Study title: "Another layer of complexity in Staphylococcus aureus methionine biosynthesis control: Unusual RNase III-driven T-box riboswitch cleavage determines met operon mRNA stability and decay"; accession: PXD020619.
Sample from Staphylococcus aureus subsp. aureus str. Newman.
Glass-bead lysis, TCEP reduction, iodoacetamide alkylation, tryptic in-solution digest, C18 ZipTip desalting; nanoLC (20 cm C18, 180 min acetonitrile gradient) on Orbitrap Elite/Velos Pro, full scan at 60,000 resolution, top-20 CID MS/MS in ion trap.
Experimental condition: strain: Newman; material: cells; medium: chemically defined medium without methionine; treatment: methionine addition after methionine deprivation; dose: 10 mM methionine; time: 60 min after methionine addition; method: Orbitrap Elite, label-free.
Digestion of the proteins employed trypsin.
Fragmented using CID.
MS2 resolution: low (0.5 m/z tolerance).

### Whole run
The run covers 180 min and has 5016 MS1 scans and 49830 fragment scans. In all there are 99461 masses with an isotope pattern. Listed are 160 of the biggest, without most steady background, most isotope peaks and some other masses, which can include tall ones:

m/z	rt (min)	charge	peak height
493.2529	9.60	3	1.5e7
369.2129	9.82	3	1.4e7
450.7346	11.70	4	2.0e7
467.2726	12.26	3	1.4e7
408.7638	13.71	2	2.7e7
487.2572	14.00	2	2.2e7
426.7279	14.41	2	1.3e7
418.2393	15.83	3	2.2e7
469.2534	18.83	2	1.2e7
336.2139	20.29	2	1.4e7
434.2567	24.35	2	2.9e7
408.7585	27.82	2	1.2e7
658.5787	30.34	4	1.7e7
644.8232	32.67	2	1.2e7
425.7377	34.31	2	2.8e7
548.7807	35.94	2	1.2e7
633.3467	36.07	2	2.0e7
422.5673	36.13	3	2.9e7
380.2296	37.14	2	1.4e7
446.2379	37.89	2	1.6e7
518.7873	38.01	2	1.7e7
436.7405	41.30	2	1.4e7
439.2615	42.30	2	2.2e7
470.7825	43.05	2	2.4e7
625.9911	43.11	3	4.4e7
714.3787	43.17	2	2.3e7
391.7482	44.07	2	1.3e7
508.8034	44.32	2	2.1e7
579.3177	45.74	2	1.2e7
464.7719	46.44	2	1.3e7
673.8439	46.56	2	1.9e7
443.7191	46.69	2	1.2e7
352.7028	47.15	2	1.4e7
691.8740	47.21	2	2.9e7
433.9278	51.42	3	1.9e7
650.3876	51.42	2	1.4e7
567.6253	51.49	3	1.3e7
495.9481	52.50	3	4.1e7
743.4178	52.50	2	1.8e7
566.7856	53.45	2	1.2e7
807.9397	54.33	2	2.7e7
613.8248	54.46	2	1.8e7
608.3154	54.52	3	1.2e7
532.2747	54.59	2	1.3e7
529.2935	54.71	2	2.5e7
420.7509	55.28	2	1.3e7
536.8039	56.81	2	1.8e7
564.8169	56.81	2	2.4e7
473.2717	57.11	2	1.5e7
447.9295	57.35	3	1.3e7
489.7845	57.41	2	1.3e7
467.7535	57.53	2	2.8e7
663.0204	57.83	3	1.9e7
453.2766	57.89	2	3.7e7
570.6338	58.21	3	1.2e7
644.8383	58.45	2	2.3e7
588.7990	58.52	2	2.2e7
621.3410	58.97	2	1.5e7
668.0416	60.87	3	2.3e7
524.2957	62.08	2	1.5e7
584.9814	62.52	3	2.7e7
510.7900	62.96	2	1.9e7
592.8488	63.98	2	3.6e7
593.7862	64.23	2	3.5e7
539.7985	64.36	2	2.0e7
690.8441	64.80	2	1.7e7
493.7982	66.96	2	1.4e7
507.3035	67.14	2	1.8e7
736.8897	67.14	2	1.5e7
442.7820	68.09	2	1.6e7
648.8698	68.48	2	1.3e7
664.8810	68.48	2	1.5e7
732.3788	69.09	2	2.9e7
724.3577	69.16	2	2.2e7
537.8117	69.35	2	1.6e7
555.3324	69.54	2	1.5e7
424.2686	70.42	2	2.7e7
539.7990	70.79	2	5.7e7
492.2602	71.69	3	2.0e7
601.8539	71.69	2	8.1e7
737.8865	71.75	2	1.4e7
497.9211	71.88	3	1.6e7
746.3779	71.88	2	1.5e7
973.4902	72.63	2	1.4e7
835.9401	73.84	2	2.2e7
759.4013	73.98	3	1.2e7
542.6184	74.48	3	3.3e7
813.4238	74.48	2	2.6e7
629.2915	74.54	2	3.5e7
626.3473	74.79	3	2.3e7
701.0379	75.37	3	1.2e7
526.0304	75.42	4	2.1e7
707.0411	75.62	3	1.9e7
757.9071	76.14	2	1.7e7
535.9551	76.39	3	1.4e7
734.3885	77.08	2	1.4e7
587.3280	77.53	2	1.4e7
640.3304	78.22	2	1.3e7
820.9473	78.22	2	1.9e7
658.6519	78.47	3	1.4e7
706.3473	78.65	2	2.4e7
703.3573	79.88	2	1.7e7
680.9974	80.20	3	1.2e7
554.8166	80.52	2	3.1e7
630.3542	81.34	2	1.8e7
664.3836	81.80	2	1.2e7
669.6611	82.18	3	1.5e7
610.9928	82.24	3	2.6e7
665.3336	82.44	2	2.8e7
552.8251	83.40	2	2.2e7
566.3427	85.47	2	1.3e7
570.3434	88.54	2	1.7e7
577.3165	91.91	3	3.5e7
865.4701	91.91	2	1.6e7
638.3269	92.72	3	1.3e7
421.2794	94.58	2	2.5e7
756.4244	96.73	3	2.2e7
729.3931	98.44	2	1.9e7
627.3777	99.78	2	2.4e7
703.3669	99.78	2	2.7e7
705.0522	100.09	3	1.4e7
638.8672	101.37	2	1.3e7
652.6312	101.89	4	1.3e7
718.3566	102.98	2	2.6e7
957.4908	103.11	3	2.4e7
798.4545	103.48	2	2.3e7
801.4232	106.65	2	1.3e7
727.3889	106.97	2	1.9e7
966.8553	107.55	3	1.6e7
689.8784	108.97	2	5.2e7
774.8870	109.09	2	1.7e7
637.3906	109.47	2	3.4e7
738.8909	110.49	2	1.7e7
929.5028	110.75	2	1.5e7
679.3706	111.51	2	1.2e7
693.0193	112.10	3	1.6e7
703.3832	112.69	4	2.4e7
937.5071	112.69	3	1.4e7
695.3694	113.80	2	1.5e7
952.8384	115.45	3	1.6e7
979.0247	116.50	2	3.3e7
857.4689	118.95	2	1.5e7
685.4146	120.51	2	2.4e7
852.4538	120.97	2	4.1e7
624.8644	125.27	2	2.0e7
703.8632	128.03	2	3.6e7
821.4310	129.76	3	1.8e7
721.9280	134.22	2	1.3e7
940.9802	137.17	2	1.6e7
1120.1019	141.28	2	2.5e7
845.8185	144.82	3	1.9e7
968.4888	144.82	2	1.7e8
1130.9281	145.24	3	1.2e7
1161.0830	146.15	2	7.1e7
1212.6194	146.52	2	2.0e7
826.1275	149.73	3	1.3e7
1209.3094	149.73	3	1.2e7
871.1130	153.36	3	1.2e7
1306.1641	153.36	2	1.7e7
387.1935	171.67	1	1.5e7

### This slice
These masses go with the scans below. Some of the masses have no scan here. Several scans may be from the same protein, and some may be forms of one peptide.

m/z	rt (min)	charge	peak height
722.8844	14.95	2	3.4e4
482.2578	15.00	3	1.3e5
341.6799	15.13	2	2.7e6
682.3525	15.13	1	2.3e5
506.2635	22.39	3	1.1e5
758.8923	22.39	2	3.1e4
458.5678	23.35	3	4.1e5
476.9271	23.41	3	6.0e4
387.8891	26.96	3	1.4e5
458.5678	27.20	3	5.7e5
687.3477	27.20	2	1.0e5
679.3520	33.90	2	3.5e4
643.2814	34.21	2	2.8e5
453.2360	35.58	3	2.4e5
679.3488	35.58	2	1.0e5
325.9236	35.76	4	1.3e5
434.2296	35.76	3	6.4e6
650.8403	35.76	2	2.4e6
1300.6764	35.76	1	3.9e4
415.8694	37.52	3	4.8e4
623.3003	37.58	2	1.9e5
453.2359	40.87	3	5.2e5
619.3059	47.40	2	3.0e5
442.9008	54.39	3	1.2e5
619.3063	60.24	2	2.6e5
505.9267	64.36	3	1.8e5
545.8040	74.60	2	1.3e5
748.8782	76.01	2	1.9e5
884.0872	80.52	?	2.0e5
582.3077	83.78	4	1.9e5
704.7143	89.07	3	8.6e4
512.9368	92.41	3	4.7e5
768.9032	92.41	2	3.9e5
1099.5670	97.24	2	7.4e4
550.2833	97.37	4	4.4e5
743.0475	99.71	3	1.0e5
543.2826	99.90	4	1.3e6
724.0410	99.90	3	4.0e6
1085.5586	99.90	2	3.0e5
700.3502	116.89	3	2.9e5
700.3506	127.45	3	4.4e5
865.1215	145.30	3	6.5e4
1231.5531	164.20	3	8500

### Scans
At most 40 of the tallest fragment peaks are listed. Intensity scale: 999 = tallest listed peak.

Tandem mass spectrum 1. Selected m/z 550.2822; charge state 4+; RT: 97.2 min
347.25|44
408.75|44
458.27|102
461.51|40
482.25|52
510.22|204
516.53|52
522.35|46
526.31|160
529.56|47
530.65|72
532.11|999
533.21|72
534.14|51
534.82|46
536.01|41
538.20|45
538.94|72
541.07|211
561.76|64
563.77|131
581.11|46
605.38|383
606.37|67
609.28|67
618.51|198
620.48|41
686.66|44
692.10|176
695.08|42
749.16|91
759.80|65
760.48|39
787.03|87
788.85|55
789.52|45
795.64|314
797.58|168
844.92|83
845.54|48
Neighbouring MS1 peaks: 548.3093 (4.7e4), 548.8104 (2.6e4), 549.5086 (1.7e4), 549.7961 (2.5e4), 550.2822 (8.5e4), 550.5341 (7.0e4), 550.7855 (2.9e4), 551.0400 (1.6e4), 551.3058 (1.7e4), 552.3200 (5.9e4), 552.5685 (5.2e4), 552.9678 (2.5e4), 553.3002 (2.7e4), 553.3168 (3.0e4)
Matched peaks:
y3: 347.25
y4: 510.22
y5: 609.28
y10++: 561.76
y11++: 618.51
y12++: 692.10
y13++: 749.16
y14++: 797.58
y14+++: 532.11
b4: 458.27
b5: 605.38
b9++: 538.94
b14++: 795.64
b15++: 844.92
b15+++: 563.77
b5 13C: 606.37
Peptide call: RSTIFPNFIGHTFAVYDGR
How sure: firm

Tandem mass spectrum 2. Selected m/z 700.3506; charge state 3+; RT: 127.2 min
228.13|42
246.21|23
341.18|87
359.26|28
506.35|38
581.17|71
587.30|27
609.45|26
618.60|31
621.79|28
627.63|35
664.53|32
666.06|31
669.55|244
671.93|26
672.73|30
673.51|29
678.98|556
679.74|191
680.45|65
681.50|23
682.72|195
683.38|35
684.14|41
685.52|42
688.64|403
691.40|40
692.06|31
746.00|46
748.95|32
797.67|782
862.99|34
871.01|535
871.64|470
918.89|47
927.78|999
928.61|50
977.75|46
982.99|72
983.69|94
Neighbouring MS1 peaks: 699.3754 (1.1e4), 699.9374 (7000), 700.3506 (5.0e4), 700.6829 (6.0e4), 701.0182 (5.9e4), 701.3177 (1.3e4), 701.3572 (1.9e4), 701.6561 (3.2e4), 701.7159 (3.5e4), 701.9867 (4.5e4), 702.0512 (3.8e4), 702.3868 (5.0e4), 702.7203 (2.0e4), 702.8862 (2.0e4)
Relative to scan 1, the neutral mass is about 99.07 Da lighter. Shared peaks include scan 1's y5, y11++, y12++, y13++ and y14++. Shifted by that mass, divided by the ion's charge: that scan's b4 to 359.26 (b3 here), b5 to 506.35 (b4 here), b14++ to 746.00 (b13++ here).
Matched peaks:
y5: 609.45
y6: 680.45
y11++: 618.60
y12++: 692.06
y13++: 748.95
y14++: 797.67
y15++: 871.01
y16++: 927.78
b2: 246.21
b3: 359.26
b4: 506.35
b8: 977.75
b13++: 746.00
b2-H2O: 228.13
y6 13C: 681.50
Peptide call: [Carbamidomethyl]-STIFPNFIGHTFAVYDGR
How sure: fair

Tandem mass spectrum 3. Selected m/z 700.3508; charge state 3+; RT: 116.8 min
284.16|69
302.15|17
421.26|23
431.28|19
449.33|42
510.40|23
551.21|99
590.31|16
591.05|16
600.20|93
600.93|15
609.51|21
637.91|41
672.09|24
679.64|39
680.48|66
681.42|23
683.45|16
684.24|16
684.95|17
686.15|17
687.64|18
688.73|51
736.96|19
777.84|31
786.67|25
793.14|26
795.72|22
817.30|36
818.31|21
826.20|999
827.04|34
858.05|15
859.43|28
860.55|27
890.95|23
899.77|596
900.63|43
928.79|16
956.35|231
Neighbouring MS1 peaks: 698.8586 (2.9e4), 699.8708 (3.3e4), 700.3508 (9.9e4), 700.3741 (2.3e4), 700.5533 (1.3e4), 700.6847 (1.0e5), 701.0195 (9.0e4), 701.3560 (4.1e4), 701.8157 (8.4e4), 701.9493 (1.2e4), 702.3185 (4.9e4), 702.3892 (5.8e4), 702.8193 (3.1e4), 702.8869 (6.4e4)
Against scan 1, the neutral mass is about 99.07 Da lighter. Shared peaks include scan 1's y4 and y5. Moved by the same mass, divided by the ion's charge: that scan's b15++ to 795.72 (b14++ here).
Matched peaks:
y4: 510.40
y5: 609.51
y6: 680.48
y14++: 826.20
y14+++: 551.21
y15++: 899.77
y15+++: 600.20
y16++: 956.35
b4: 449.33
b14++: 795.72
b3-H2O: 284.16
y6 13C: 681.42
Peptide call: STIFPNFIGH[Carbamidomethyl]TFAVYDGR
How sure: fair

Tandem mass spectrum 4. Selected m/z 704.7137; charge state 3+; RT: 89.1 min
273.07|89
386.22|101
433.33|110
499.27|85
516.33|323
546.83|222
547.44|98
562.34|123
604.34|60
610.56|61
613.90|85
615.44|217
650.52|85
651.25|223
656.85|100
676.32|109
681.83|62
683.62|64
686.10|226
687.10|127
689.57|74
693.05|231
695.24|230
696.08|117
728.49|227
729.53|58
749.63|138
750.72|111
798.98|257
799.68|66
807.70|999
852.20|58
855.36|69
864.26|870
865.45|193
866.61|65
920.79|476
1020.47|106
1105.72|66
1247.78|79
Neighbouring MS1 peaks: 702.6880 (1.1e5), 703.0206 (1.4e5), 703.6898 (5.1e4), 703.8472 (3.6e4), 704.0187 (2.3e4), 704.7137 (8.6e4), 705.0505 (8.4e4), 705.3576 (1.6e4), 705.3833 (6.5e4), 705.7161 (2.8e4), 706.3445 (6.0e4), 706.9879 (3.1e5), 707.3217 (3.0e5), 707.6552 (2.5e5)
Matched peaks:
y4: 516.33
y5: 615.44
y6: 728.49
y7++: 433.33
y9++: 546.83
y10++: 604.34
y11++: 686.10
y13++: 807.70
y14++: 864.26
y15++: 920.79
y16+++: 656.85
b3: 273.07
b4: 386.22
b5: 499.27
b9: 1020.47
b11: 1247.78
b12++: 693.05
b13++: 749.63
y6 13C: 729.53
Peptide call: SGQLINEYDKVHLVPMLR
How sure: firm

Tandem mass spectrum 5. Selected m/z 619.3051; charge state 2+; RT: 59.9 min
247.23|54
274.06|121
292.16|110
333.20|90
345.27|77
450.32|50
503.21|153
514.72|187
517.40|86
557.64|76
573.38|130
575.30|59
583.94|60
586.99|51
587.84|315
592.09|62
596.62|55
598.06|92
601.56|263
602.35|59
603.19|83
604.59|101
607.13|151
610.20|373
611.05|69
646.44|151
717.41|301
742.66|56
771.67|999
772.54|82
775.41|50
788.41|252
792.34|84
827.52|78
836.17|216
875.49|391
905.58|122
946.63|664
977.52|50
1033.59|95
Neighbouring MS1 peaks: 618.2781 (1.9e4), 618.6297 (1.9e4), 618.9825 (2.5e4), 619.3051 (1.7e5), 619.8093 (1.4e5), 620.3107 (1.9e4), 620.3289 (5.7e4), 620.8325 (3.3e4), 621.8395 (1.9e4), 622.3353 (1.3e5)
Matched peaks:
y3: 333.20
y5: 517.40
y6: 646.44
y7: 717.41
y8: 788.41
y9: 875.49
y10: 946.63
y11: 1033.59
b2: 292.16
b4: 450.32
b8: 792.34
b9: 905.58
b2-H2O: 274.06
b3-H2O: 345.27
b5-H2O: 503.21
b6-NH3: 575.30
b8-NH3: 775.41
prec-H2O++: 610.20
Peptide call: [Carbamidomethyl]-FSASAAEAIDAK
How sure: fair

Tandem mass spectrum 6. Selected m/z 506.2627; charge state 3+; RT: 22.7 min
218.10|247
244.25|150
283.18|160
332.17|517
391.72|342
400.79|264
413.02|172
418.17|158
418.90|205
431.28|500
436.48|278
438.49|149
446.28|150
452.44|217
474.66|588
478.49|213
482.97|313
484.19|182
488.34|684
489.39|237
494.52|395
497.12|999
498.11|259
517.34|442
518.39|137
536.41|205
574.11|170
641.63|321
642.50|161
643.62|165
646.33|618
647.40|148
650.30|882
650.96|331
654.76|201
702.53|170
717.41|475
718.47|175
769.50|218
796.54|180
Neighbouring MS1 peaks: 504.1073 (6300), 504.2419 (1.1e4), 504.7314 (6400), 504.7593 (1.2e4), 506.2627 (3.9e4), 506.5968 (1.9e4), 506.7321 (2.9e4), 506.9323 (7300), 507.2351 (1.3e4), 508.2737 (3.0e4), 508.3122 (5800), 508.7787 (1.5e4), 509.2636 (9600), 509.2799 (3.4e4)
Matched peaks:
y2: 218.10
y4: 446.28
y5: 517.34
y6: 646.33
y7: 717.41
y9++: 438.49
y13++: 654.76
y14+++: 482.97
b8++: 400.79
b9++: 436.48
b11++: 536.41
b13++: 650.30
y5 13C: 518.39
y6 13C: 647.40
y7 13C: 718.47
Peptide call: AHKFSASAAEAIDAK
How sure: firm

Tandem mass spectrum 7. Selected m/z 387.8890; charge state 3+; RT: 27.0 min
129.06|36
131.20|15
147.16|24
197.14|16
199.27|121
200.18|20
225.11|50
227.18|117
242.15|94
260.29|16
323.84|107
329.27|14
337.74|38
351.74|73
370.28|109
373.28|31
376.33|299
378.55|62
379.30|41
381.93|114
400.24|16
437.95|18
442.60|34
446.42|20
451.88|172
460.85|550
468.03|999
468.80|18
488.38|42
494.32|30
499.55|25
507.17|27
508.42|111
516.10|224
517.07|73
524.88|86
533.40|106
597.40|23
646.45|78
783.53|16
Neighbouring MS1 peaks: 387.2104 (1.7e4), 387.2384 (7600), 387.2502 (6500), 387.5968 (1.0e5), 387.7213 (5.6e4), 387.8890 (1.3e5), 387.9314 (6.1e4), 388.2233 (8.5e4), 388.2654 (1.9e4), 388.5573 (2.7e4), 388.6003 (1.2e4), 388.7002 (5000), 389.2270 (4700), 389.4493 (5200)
Matched peaks:
y1: 147.16
y3: 373.28
y5: 597.40
y6: 783.53
y7++: 460.85
y8++: 524.88
b2: 242.15
b5++: 351.74
b8++: 508.42
y1-H2O: 129.06
b2-NH3: 225.11
b7++ or y7-H2O++: 451.88
y8-H2O++ or y8-NH3++: 516.10
prec-H2O+++: 381.93
Peptide call: LQHWHSLLK
How sure: firm

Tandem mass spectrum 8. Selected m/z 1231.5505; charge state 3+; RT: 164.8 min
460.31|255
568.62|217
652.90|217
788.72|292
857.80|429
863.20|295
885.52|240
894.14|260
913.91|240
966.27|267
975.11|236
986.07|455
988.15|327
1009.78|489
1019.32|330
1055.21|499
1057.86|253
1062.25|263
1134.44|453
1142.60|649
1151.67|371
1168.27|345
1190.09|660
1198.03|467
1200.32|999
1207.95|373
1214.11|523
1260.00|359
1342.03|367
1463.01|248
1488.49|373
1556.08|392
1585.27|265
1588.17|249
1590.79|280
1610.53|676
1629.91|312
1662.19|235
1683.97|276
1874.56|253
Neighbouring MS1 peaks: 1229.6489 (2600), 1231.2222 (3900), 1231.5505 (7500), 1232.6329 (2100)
Matched peaks: no ion series assigned
Peptide call: no confident match

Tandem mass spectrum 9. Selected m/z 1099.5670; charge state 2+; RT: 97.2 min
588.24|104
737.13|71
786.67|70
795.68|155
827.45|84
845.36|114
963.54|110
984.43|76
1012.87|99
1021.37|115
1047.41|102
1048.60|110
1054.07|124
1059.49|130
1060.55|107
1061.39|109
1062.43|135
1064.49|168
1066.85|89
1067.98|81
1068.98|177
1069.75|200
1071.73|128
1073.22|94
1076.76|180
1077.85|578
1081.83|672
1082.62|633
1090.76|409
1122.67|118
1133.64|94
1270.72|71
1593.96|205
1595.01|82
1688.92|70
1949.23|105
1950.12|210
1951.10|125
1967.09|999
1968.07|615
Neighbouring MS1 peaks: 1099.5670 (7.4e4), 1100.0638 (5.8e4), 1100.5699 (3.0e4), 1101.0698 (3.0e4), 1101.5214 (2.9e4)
Matched peaks:
y7: 827.45
y10: 1122.67
y14: 1593.96
b8: 963.54
b9: 1076.76
b10: 1133.64
b11: 1270.72
b14++: 795.68
b15: 1688.92
b15++: 845.36
b17: 1967.09
b17++: 984.43
b5-NH3: 588.24
b14-H2O++: 786.67
b17-H2O: 1949.23
b17-NH3: 1950.12
b18++ or y18-H2O++: 1012.87
prec-H2O++: 1090.76
y14 13C: 1595.01
b17-NH3 13C: 1951.10
b17 13C: 1968.07
Peptide call: RSTIFPNFIGHTFAVYDGR
How sure: good

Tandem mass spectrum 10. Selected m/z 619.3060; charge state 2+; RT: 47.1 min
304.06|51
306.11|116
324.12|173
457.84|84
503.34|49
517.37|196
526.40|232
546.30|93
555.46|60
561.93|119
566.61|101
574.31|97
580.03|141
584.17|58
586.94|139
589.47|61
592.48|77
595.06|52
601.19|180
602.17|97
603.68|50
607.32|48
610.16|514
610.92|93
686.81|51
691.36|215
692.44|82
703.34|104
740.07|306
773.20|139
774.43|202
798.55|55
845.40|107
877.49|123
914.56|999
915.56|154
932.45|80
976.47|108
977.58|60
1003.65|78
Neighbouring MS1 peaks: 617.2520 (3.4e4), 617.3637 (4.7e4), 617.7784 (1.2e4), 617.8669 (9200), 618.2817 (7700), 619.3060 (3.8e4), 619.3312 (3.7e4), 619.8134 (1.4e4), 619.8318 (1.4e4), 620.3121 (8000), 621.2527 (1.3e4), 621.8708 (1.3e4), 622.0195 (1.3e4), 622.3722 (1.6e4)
Matched peaks: no ion series assigned
Peptide call: no confident match

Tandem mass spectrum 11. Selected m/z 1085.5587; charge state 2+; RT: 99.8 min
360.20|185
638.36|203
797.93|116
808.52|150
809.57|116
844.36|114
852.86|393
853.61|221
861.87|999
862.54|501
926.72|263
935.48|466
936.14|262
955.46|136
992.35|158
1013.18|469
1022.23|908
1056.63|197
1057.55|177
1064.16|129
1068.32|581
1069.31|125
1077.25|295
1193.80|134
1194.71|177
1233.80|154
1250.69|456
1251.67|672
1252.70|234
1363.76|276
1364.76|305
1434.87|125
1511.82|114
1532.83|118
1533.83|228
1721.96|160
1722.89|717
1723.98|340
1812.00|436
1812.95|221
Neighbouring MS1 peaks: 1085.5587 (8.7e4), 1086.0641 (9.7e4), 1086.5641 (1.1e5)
Matched peaks:
y3: 360.20
y5: 638.36
y7: 808.52
y8: 955.46
y9: 1056.63
y10: 1193.80
y11: 1250.69
y12: 1363.76
y15: 1721.96
y15++: 861.87
b14: 1532.83
Peptide call: STIFPNFIGHTFAVYDGRK
How sure: firm

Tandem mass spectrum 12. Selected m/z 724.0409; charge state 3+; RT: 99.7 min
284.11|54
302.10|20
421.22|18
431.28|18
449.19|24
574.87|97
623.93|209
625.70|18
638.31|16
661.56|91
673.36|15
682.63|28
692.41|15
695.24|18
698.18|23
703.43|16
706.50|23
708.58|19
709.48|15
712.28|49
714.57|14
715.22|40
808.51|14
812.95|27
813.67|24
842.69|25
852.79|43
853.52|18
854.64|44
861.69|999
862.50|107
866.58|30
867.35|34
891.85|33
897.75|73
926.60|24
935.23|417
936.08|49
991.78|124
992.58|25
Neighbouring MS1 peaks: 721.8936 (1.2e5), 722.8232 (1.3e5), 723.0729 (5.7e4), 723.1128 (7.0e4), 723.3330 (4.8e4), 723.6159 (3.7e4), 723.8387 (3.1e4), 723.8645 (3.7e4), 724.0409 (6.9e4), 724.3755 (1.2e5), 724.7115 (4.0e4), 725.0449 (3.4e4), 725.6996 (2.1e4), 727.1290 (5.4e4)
Matched peaks:
y12++: 682.63
y14++: 812.95
y15++: 861.69
y15+++: 574.87
y16++: 935.23
y16+++: 623.93
y17++: 991.78
y17+++: 661.56
b3: 302.10
b4: 449.19
b3-H2O: 284.11
Peptide call: STIFPNFIGHTFAVYDGRK
How sure: good

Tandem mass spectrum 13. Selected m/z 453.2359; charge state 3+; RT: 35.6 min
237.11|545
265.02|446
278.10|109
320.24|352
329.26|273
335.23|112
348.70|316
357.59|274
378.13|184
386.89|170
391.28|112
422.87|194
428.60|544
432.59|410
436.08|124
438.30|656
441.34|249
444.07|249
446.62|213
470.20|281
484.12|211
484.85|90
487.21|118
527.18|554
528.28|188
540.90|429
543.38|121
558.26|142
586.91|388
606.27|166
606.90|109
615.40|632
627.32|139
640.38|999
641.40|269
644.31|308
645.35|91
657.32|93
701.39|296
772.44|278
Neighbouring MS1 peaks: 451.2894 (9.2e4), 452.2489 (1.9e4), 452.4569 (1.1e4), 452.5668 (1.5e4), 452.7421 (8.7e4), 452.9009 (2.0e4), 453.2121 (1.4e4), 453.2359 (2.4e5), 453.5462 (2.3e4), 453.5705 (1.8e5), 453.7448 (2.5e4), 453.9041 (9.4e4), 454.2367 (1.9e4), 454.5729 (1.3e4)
Matched peaks: no ion series assigned
Peptide call: unassigned

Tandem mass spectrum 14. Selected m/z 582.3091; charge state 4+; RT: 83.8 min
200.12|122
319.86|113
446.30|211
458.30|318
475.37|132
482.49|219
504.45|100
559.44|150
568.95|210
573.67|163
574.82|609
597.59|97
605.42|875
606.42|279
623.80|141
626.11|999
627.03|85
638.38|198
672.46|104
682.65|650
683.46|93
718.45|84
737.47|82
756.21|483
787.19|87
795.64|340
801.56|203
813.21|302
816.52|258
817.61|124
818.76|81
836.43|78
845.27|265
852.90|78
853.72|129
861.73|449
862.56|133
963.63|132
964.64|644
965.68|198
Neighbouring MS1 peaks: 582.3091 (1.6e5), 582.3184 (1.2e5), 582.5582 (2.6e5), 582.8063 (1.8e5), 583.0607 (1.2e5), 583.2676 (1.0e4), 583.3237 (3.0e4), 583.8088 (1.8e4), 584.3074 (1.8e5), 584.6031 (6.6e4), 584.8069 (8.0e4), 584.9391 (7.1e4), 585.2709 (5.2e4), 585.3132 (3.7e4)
Against scan 9, the neutral mass is about 128.09 Da heavier. Shared peaks include scan 9's b8, b14++ and b15++.
Matched peaks:
y4: 475.37
y5: 638.38
y5++: 319.86
y6: 737.47
y10++: 597.59
y11++: 626.11
y12++: 682.65
y13++: 756.21
y13+++: 504.45
y14++: 813.21
y15++: 861.73
y15+++: 574.82
y16+++: 623.80
b4: 458.30
b5: 605.42
b7: 816.52
b8: 963.63
b8++: 482.49
b14++: 795.64
b15++: 845.27
b5 13C: 606.42
b7 13C: 817.61
Peptide call: RSTIFPNFIGHTFAVYDGRK
How sure: firm

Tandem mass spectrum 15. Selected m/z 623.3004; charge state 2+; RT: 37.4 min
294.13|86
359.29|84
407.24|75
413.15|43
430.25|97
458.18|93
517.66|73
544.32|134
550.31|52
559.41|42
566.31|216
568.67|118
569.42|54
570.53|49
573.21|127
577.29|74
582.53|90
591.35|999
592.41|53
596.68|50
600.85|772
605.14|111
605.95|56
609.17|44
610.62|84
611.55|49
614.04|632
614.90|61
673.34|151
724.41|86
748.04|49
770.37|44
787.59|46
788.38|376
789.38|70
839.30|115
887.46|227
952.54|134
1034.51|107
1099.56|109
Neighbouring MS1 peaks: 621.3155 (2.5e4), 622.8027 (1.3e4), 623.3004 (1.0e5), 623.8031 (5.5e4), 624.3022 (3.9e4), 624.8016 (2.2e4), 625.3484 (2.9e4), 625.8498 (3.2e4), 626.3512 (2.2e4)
Matched peaks:
y2: 294.13
y3: 407.24
y4: 544.32
y5: 673.34
y6: 788.38
y7: 887.46
y8: 1034.51
y8++: 517.66
y9++: 566.31
b3: 359.29
b4: 458.18
b5: 573.21
b7: 839.30
b8: 952.54
b9: 1099.56
b9++: 550.31
y6-H2O: 770.37
a4: 430.25
prec-H2O++: 614.04
y6 13C: 789.38
Peptide call: [Carbamidomethyl]-GPFVDEHLM[Oxidation]K
How sure: good

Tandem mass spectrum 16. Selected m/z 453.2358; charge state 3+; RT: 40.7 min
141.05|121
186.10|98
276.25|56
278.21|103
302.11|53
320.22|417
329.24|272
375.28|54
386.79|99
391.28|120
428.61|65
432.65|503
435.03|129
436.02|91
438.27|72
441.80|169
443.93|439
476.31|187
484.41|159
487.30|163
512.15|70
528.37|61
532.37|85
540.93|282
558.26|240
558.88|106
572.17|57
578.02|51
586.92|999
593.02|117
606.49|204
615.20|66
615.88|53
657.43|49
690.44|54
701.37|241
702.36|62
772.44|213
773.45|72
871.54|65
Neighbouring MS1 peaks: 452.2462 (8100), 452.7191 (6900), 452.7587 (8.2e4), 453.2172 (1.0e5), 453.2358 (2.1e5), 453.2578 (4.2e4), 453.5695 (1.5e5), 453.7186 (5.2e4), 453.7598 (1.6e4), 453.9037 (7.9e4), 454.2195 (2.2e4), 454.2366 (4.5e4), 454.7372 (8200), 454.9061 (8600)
Matched peaks:
y2: 278.21
y3: 391.28
y4: 528.37
y5: 657.43
y5++: 329.24
y6: 772.44
y6++: 386.79
y7: 871.54
y9++: 558.26
y10++: 586.92
b1: 186.10
b4: 487.30
b6: 701.37
b8++: 484.41
b9++: 540.93
b10++: 606.49
y5-H2O++: 320.22
b6 13C: 702.36
y6 13C: 773.45
Peptide call: [Carbamidomethyl]-KGPFVDEHLMK
How sure: tentative
Alternative assignments: K[Carbamidomethyl]GPFVDEHLMK, speculative
Positional isomers that this scan does not fully resolve.

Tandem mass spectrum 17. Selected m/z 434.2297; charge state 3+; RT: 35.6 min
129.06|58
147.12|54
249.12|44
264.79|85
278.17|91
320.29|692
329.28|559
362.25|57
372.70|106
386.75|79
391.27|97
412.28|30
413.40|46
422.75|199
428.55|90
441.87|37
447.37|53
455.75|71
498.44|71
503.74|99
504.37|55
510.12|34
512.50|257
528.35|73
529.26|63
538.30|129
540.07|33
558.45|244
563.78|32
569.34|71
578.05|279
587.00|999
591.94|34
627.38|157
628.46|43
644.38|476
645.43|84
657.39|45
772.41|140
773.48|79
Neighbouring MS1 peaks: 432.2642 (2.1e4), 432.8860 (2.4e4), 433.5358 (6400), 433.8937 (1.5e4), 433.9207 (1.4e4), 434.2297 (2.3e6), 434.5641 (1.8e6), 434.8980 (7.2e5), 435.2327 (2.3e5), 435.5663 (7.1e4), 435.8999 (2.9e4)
Matched peaks:
y1: 147.12
y2: 278.17
y3: 391.27
y4: 528.35
y4++: 264.79
y5: 657.39
y5++: 329.28
y6: 772.41
y6++: 386.75
y9++: 558.45
y9+++: 372.70
y10++: 587.00
b6: 644.38
b8++: 455.75
b9++: 512.50
y1-H2O: 129.06
y5-H2O++: 320.29
b4-H2O: 412.28
b6-NH3: 627.38
b9-NH3++ or b9-H2O++: 503.74
b10++ or y10-H2O++: 578.05
prec-H2O+++: 428.55
b6-NH3 13C: 628.46
b6 13C: 645.43
Peptide call: KGPFVDEHLMK
How sure: firm

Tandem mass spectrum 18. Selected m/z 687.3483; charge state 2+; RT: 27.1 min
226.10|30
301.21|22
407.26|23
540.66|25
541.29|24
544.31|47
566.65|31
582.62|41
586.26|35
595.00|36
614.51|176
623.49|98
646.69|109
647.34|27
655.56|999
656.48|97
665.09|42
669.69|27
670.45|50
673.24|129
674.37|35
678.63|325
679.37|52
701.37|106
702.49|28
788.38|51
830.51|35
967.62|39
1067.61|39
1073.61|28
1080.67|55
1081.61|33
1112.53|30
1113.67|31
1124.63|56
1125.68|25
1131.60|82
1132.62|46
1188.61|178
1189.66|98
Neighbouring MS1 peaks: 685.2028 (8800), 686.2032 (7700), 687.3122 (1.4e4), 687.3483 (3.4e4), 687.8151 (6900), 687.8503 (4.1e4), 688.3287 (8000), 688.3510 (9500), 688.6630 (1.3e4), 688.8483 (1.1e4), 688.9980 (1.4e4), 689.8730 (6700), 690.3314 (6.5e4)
Relative to scan 15, the neutral mass is about 128.10 Da heavier. Recurring here: that scan's y3, y4, y5 and y6. Moved by the same mass, divided by the ion's charge: that scan's b5 to 701.37 (b6 here), b7 to 967.62 (b8 here), b8 to 1080.67 (b9 here), b9++ to 614.51 (b10++ here).
Matched peaks:
y3: 407.26
y4: 544.31
y5: 673.24
y6: 788.38
y9: 1131.60
y10: 1188.61
y10++: 595.00
b6: 701.37
b7: 830.51
b8: 967.62
b9: 1080.67
b10++: 614.51
y9-H2O: 1113.67
b2-NH3: 226.10
prec-H2O++: 678.63
y5 13C: 674.37
b6 13C: 702.49
b9 13C: 1081.61
y9 13C: 1132.62
y10 13C: 1189.66
Peptide call: [Carbamidomethyl]-KGPFVDEHLM[Oxidation]K
How sure: fair
Alternative assignments: K[Carbamidomethyl]GPFVDEHLM[Oxidation]K, speculative
Positional isomers that this scan does not fully resolve.

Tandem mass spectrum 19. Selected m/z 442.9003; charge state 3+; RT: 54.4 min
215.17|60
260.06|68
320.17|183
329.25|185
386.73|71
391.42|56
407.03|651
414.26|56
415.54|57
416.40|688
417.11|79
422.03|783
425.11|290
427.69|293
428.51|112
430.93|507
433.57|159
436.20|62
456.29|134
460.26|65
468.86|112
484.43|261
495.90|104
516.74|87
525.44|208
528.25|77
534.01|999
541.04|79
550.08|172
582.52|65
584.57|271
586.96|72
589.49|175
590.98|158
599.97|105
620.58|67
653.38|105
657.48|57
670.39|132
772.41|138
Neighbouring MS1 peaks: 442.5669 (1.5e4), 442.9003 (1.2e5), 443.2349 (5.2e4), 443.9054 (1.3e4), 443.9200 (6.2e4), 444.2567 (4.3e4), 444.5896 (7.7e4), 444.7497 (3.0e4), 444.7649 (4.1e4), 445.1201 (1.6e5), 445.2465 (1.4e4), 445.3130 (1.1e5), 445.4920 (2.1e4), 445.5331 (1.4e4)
Relative to scan 17, this peptide measures about 26.01 Da heavier. The peaks in common include that scan's y4, y5, y5++, y6, y6++ and y10++. Shifted by that mass, divided by the ion's charge: that scan's b6 to 670.39, b8++ to 468.86, b9++ to 525.44.
Matched peaks:
y4: 528.25
y5: 657.48
y5++: 329.25
y6: 772.41
y6++: 386.73
y7++: 436.20
y10++: 586.96
b4: 456.29
b6: 670.39
b8++: 468.86
b9++: 525.44
b10++: 590.98
Peptide call: [Delta:H(2)C(2)]-KGPFVDEHLMK
How sure: fair

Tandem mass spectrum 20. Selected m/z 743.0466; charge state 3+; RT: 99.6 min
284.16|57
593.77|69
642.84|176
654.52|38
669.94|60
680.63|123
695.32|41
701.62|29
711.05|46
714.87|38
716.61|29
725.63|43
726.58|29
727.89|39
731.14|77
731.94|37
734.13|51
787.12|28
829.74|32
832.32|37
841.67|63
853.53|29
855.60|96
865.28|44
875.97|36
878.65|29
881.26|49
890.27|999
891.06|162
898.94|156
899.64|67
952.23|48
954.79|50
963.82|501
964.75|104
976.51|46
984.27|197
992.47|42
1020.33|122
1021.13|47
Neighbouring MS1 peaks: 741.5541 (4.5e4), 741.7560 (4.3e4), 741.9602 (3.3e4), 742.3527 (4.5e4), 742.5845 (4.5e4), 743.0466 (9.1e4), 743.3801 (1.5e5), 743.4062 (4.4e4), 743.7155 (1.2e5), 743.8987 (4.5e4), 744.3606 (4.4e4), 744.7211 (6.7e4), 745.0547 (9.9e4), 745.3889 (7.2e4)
Matched peaks:
y5: 695.32
y11++: 654.52
y12++: 711.05
y14++: 841.67
y15++: 890.27
y16++: 963.82
y16+++: 642.84
y17++: 1020.33
y17+++: 680.63
b3-H2O: 284.16
Peptide call: STIFPNFIGHTFAVYD[Carbamidomethyl]GRK
How sure: speculative
Alternative assignments: STIFPNFIGHTFAVYDGRK[Carbamidomethyl], speculative
Positional isomers that this scan does not fully resolve.

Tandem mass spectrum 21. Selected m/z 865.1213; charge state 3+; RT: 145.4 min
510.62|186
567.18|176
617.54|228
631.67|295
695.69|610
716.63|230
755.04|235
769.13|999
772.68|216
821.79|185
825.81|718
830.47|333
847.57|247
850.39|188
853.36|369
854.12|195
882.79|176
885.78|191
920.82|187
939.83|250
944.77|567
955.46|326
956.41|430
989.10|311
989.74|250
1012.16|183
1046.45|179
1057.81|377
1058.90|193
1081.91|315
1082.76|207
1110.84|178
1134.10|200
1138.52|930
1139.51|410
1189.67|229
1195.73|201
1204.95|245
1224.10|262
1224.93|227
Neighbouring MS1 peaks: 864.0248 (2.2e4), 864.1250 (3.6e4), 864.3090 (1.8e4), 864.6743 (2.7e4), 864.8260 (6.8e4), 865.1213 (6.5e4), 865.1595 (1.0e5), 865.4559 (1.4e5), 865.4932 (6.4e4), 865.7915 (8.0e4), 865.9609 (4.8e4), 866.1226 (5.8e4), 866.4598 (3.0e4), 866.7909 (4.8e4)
Matched peaks:
y6: 617.54
y7: 716.63
y8: 830.47
y9: 944.77
y10: 1057.81
y11: 1204.95
b8++: 510.62
b9++: 567.18
b11++: 695.69
b12++: 769.13
b13++: 825.81
b14++: 882.79
b15++: 939.83
b16++: 989.10
b17++: 1046.45
b18++: 1081.91
b19++: 1138.52
b10++ or b5: 631.67
y10 13C: 1058.90
Peptide call: HLQDHIQFLEQFINNVNALTAK
How sure: firm

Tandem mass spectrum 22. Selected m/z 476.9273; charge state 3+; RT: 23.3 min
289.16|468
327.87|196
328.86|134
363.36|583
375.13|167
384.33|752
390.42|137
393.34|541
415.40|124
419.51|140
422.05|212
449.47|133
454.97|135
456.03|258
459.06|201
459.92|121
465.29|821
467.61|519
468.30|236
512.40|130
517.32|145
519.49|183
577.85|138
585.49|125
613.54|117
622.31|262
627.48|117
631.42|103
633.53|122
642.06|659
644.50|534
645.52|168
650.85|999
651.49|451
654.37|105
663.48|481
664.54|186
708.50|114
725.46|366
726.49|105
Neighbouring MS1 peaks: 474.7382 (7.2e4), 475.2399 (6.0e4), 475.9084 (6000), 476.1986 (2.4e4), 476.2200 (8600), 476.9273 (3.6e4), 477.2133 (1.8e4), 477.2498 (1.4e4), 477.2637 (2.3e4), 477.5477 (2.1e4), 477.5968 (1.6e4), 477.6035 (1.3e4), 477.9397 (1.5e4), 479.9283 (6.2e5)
Against scan 17, the neutral mass is about 128.09 Da heavier. Recurring here: scan 17's b6 and b8++. Shifted by that mass, divided by the ion's charge: that scan's y3 to 519.49 (y4 here), y5++ to 393.34 (y6++ here), y9++ to 622.31 (y10++ here), y10++ to 650.85 (y11++ here).
Matched peaks:
y4: 519.49
y6++: 393.34
y10++: 622.31
y11++: 650.85
b6: 644.50
b8++: 456.03
b10++: 577.85
b11++: 642.06
b6 13C: 645.52
Peptide call: KGPFVDEHLMKK
How sure: firm

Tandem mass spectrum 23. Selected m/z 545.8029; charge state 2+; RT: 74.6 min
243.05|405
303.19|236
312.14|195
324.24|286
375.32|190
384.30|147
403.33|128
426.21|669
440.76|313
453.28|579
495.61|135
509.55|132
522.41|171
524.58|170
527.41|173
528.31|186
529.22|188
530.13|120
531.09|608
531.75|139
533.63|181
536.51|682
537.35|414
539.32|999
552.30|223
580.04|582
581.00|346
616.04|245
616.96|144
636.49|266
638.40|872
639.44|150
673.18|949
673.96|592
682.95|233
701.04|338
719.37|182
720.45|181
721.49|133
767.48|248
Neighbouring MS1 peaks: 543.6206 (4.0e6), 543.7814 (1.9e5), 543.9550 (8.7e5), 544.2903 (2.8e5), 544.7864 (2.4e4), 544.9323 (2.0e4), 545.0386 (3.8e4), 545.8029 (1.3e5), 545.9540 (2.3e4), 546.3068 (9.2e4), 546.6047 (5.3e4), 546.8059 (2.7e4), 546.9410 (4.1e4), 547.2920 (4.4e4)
Matched peaks:
y2: 312.14
y3: 426.21
y4: 539.32
y5: 638.40
y6: 767.48
y6++: 384.30
y7++: 440.76
b3: 324.24
b4: 453.28
b5: 552.30
y5 13C: 639.44
Peptide call: [Gln->pyro-Glu]-QVLEVINHR
How sure: firm

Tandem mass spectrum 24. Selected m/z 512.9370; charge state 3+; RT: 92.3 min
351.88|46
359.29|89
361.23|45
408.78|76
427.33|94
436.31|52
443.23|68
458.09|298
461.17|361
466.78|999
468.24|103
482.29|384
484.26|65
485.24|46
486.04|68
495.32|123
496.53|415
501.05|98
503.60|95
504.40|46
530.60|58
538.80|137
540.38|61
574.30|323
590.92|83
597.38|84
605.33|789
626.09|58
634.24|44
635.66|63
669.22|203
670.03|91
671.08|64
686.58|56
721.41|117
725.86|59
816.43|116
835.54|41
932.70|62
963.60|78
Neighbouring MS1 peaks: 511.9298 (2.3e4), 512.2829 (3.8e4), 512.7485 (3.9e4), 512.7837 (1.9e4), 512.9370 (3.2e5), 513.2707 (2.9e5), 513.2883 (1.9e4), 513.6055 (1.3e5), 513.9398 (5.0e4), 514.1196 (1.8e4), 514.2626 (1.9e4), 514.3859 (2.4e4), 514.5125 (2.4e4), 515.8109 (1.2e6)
Compared with scan 1, the neutral mass is about 661.31 Da lighter. Recurring here: that scan's b5 and b9++. Shifted by that mass, divided by the ion's charge: scan 1's y12++ to 361.23 (y6++ here), y14++ to 466.78 (y8++ here).
Matched peaks:
y4: 461.17
y5: 574.30
y6: 721.41
y6++: 361.23
y7: 835.54
y8++: 466.78
y9++: 540.38
b5: 605.33
b6++: 351.88
b7: 816.43
b7++: 408.78
b8: 963.60
b8++: 482.29
b9++: 538.80
b12++: 686.58
y4-H2O: 443.23
Peptide call: RSTIFPNFIGHTF
How sure: firm

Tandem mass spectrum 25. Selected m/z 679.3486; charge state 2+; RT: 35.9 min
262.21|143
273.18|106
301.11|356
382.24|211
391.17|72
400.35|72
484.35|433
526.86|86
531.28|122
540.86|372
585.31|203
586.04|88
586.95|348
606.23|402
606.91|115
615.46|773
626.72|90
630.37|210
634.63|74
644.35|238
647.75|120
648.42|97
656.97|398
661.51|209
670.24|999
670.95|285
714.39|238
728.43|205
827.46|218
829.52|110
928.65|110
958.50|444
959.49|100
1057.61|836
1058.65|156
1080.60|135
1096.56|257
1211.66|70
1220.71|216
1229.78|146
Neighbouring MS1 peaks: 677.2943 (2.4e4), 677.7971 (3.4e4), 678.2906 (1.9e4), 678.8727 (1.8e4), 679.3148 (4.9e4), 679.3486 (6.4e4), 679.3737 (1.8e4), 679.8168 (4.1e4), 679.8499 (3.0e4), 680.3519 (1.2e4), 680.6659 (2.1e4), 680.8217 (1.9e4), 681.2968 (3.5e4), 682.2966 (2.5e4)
Compared with scan 17, this peptide measures about 57.02 Da heavier. Shared peaks include scan 17's b6 and y3. Shifted by that mass, divided by the ion's charge: scan 17's b8++ to 484.35, b9++ to 540.86, y4 to 585.31, y5 to 714.39, y6 to 829.52.
Matched peaks:
y3: 391.17
y4: 585.31
y5: 714.39
y6: 829.52
y7: 928.65
y9++: 586.95
y10: 1229.78
y10++: 615.46
b6: 644.35
b8++: 484.35
b9: 1080.60
b9++: 540.86
b10++ or y10-H2O++: 606.23
prec-H2O++: 670.24
Peptide call: KGPFVDEH[Carbamidomethyl]LMK
How sure: fair

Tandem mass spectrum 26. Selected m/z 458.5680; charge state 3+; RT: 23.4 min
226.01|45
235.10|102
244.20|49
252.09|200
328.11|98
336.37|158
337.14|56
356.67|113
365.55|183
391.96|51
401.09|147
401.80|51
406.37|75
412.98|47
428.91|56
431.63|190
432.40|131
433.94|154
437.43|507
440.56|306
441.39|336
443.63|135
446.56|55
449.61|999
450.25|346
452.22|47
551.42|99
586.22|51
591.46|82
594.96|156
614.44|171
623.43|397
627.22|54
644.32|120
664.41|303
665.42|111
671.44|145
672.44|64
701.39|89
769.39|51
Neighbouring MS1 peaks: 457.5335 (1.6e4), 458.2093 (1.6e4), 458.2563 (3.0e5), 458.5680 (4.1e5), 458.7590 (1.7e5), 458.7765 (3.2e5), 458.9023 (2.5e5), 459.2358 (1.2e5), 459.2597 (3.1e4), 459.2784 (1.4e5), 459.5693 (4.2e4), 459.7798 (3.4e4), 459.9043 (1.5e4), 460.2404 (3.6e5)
Matched peaks: no ion series assigned
Peptide call: none found

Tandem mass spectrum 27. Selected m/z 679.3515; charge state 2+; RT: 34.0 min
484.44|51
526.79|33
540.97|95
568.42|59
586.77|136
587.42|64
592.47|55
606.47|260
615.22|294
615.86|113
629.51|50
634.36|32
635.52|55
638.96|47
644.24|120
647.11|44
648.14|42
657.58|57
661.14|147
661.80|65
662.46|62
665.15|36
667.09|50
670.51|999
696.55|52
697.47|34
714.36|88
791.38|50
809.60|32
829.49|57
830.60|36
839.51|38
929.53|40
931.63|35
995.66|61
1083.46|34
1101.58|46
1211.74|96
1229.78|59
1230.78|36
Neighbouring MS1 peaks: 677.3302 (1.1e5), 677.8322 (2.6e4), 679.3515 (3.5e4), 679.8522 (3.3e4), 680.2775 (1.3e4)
Matched peaks: no ion series assigned
Peptide call: unassigned

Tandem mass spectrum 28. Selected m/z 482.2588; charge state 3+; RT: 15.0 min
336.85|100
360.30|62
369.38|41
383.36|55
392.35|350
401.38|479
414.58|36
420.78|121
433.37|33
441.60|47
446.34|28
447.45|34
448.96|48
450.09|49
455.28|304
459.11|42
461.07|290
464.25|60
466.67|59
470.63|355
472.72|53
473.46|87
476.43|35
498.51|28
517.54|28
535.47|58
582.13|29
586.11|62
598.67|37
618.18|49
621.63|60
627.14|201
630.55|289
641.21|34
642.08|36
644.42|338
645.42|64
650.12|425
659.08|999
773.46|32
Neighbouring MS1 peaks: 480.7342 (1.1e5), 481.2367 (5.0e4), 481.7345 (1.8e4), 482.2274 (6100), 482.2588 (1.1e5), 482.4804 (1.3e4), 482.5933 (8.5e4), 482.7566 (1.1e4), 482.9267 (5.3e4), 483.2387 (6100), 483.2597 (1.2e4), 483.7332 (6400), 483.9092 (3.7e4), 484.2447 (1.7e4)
Against scan 22, the neutral mass is about 15.99 Da heavier. Recurring here: scan 22's b6. Moved by the same mass, divided by the ion's charge: scan 22's b11++ to 650.12, y4 to 535.47, y6++ to 401.38, y10++ to 630.55, y11++ to 659.08.
Matched peaks:
y4: 535.47
y5++: 336.85
y6++: 401.38
y10++: 630.55
y10+++: 420.78
y11++: 659.08
b6: 644.42
b7: 773.46
b11++: 650.12
b6 13C: 645.42
Peptide call: KGPFVDEHLM[Oxidation]KK
How sure: firm

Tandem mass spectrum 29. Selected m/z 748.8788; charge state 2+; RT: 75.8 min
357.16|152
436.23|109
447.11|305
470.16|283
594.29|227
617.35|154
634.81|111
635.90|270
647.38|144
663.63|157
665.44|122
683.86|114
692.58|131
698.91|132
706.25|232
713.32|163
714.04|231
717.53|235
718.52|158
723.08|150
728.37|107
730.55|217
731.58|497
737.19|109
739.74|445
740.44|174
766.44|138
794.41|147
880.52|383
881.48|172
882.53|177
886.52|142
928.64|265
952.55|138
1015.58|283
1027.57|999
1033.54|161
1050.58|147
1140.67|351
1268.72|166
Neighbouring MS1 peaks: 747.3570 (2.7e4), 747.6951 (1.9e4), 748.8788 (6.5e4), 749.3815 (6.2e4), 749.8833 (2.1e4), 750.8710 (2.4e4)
Matched peaks:
y4: 447.11
y5: 594.29
y6: 665.44
y7: 766.44
y8: 880.52
y9: 1027.57
y10: 1140.67
y11: 1268.72
y11++: 634.81
b3: 357.16
b4: 470.16
b5: 617.35
b6: 731.58
b9: 1050.58
y6-H2O: 647.38
b6-H2O: 713.32
b8-NH3: 886.52
b9-NH3: 1033.54
prec-H2O++: 739.74
y8 13C: 881.48
Peptide call: NNQIFNTAFSVNK
How sure: firm

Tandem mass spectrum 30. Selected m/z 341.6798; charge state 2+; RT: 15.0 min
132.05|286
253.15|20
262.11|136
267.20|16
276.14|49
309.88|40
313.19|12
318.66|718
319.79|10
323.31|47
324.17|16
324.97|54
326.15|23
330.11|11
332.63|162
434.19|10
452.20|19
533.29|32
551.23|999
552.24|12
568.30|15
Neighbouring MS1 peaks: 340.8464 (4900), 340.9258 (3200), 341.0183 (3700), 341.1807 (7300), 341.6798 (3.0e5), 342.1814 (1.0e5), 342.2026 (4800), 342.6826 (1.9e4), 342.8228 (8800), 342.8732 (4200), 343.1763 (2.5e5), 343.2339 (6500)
Matched peaks:
y1: 132.05
b4: 323.31
b5: 452.20
b6: 551.23
b5-H2O: 434.19
b6-H2O: 533.29
prec-H2O++: 332.63
b6 13C: 552.24
Peptide call: GGAHEVI
How sure: firm

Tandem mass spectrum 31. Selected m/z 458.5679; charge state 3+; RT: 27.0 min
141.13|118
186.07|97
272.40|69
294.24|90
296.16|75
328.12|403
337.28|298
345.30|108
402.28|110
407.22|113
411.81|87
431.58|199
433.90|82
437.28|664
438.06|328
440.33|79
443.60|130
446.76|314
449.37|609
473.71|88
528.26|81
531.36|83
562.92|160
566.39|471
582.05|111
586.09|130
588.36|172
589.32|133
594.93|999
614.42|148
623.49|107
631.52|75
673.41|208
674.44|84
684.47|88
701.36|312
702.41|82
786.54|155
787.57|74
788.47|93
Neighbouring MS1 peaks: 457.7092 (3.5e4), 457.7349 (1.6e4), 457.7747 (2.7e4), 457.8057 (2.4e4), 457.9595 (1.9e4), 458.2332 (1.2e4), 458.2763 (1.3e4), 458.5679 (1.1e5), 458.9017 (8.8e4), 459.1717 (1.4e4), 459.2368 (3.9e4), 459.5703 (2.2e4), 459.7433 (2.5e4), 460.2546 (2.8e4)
Matched peaks:
y3: 407.22
y5: 673.41
y5++: 337.28
y6: 788.47
y9++: 566.39
y10++: 594.93
b1: 186.07
b6: 701.36
b10++: 614.42
y5-H2O++: 328.12
y5 13C: 674.44
b6 13C: 702.41
Peptide call: [Carbamidomethyl]-KGPFVDEHLM[Oxidation]K
How sure: tentative
Alternative assignments: K[Carbamidomethyl]GPFVDEHLM[Oxidation]K, speculative
Positional isomers that this scan does not fully resolve.

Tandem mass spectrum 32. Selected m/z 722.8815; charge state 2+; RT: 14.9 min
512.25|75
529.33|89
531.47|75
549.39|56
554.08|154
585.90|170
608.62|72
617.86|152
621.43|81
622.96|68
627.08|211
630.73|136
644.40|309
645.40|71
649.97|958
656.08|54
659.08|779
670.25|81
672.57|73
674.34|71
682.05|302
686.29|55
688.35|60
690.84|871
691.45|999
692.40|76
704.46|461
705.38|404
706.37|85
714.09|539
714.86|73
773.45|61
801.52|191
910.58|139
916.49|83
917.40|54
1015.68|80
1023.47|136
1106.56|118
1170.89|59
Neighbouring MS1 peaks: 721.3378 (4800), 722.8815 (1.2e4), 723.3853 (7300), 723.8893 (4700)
Same neutral mass as scan 28, at another charge and at about the same time. Recurring here: that scan's b6, b7, y10++ and y11++.
Matched peaks:
y5: 672.57
y6: 801.52
y7: 916.49
y8: 1015.68
y10++: 630.73
y11++: 659.08
b5: 529.33
b6: 644.40
b7: 773.45
b8: 910.58
b9: 1023.47
b10++: 585.90
y10-H2O++: 621.43
b5-NH3: 512.25
b11++ or y11-H2O++: 649.97
prec-H2O++: 714.09
b6 13C: 645.40
y7 13C: 917.40
Peptide call: KGPFVDEHLM[Oxidation]KK
How sure: firm

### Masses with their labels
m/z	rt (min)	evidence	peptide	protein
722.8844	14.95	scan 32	KGPFVDEHLM[Oxidation]KK	rpsS
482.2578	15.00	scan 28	KGPFVDEHLM[Oxidation]KK	rpsS
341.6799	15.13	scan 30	GGAHEVI	rplO
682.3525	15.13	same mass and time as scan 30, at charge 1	GGAHEVI	rplO
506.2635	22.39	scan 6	AHKFSASAAEAIDAK	rplO
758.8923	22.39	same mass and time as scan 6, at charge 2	AHKFSASAAEAIDAK	rplO
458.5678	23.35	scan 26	no label	-
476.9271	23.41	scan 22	KGPFVDEHLMKK	rpsS
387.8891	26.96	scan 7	LQHWHSLLK	Hydrolase in agr operon (P55177)
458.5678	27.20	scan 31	[Carbamidomethyl]-KGPFVDEHLM[Oxidation]K (only a guess)	rpsS, if the peptide is right
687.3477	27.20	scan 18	[Carbamidomethyl]-KGPFVDEHLM[Oxidation]K (site uncertain)	rpsS
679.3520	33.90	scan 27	no label	-
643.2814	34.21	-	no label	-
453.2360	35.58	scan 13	no label	-
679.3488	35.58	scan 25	KGPFVDEH[Carbamidomethyl]LMK (uncertain)	rpsS, if the peptide is right
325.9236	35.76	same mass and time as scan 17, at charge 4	KGPFVDEHLMK	rpsS
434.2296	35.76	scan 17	KGPFVDEHLMK	rpsS
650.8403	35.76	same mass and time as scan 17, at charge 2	KGPFVDEHLMK	rpsS
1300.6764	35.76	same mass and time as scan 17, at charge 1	KGPFVDEHLMK	rpsS
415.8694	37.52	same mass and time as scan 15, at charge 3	[Carbamidomethyl]-GPFVDEHLM[Oxidation]K	rpsS
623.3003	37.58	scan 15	[Carbamidomethyl]-GPFVDEHLM[Oxidation]K	rpsS
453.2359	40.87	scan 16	[Carbamidomethyl]-KGPFVDEHLMK (uncertain)	rpsS, if the peptide is right
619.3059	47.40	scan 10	no label	-
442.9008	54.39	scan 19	[Delta:H(2)C(2)]-KGPFVDEHLMK (uncertain)	rpsS, if the peptide is right
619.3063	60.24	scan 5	[Carbamidomethyl]-FSASAAEAIDAK (uncertain)	rplO, if the peptide is right
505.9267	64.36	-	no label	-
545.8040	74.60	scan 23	[Gln->pyro-Glu]-QVLEVINHR	tcaR
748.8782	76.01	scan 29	NNQIFNTAFSVNK	Hydrolase in agr operon (P55177)
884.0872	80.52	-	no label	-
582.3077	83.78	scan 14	RSTIFPNFIGHTFAVYDGRK	rpsS
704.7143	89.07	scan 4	SGQLINEYDKVHLVPMLR	Hydrolase in agr operon (P55177)
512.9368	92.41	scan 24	RSTIFPNFIGHTF	rpsS
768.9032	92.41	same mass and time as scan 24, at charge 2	RSTIFPNFIGHTF	rpsS
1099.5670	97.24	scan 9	RSTIFPNFIGHTFAVYDGR	rpsS
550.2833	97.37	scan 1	RSTIFPNFIGHTFAVYDGR	rpsS
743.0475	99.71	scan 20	STIFPNFIGHTFAVYD[Carbamidomethyl]GRK (only a guess)	rpsS, if the peptide is right
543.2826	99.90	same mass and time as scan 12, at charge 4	STIFPNFIGHTFAVYDGRK	rpsS
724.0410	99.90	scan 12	STIFPNFIGHTFAVYDGRK	rpsS
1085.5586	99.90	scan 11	STIFPNFIGHTFAVYDGRK	rpsS
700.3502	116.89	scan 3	STIFPNFIGH[Carbamidomethyl]TFAVYDGR (uncertain)	rpsS, if the peptide is right
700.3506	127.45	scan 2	[Carbamidomethyl]-STIFPNFIGHTFAVYDGR (uncertain)	rpsS, if the peptide is right
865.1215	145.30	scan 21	HLQDHIQFLEQFINNVNALTAK	tcaR
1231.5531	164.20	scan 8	no label	-

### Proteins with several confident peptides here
- Scans 1, 9, 11, 12, 14, 15, 17, 18, 22, 24, 28 and 32: 7 peptides of Small ribosomal subunit protein uS19 (rpsS, A6QJ88). These scans cover residues 7-18 and 37-56 of its 92 residues. Scans 2, 3, 16, 19, 20, 25 and 31 may belong here too.
- Scans 4, 7 and 29: 3 peptides of Hydrolase in agr operon (P55177). These scans cover residues 88-118 and 177-185 of its 261 residues.
- Scans 6 and 30: 2 peptides of Large ribosomal subunit protein uL15 (rplO, A6QJ73). These scans cover residues 125-146 of its 146 residues. Scan 5 may belong here too.
- Scans 21 and 23: 2 peptides of HTH-type transcriptional regulator TcaR (tcaR, A6QJJ8). These scans cover residues 4-25 and 135-143 of its 151 residues.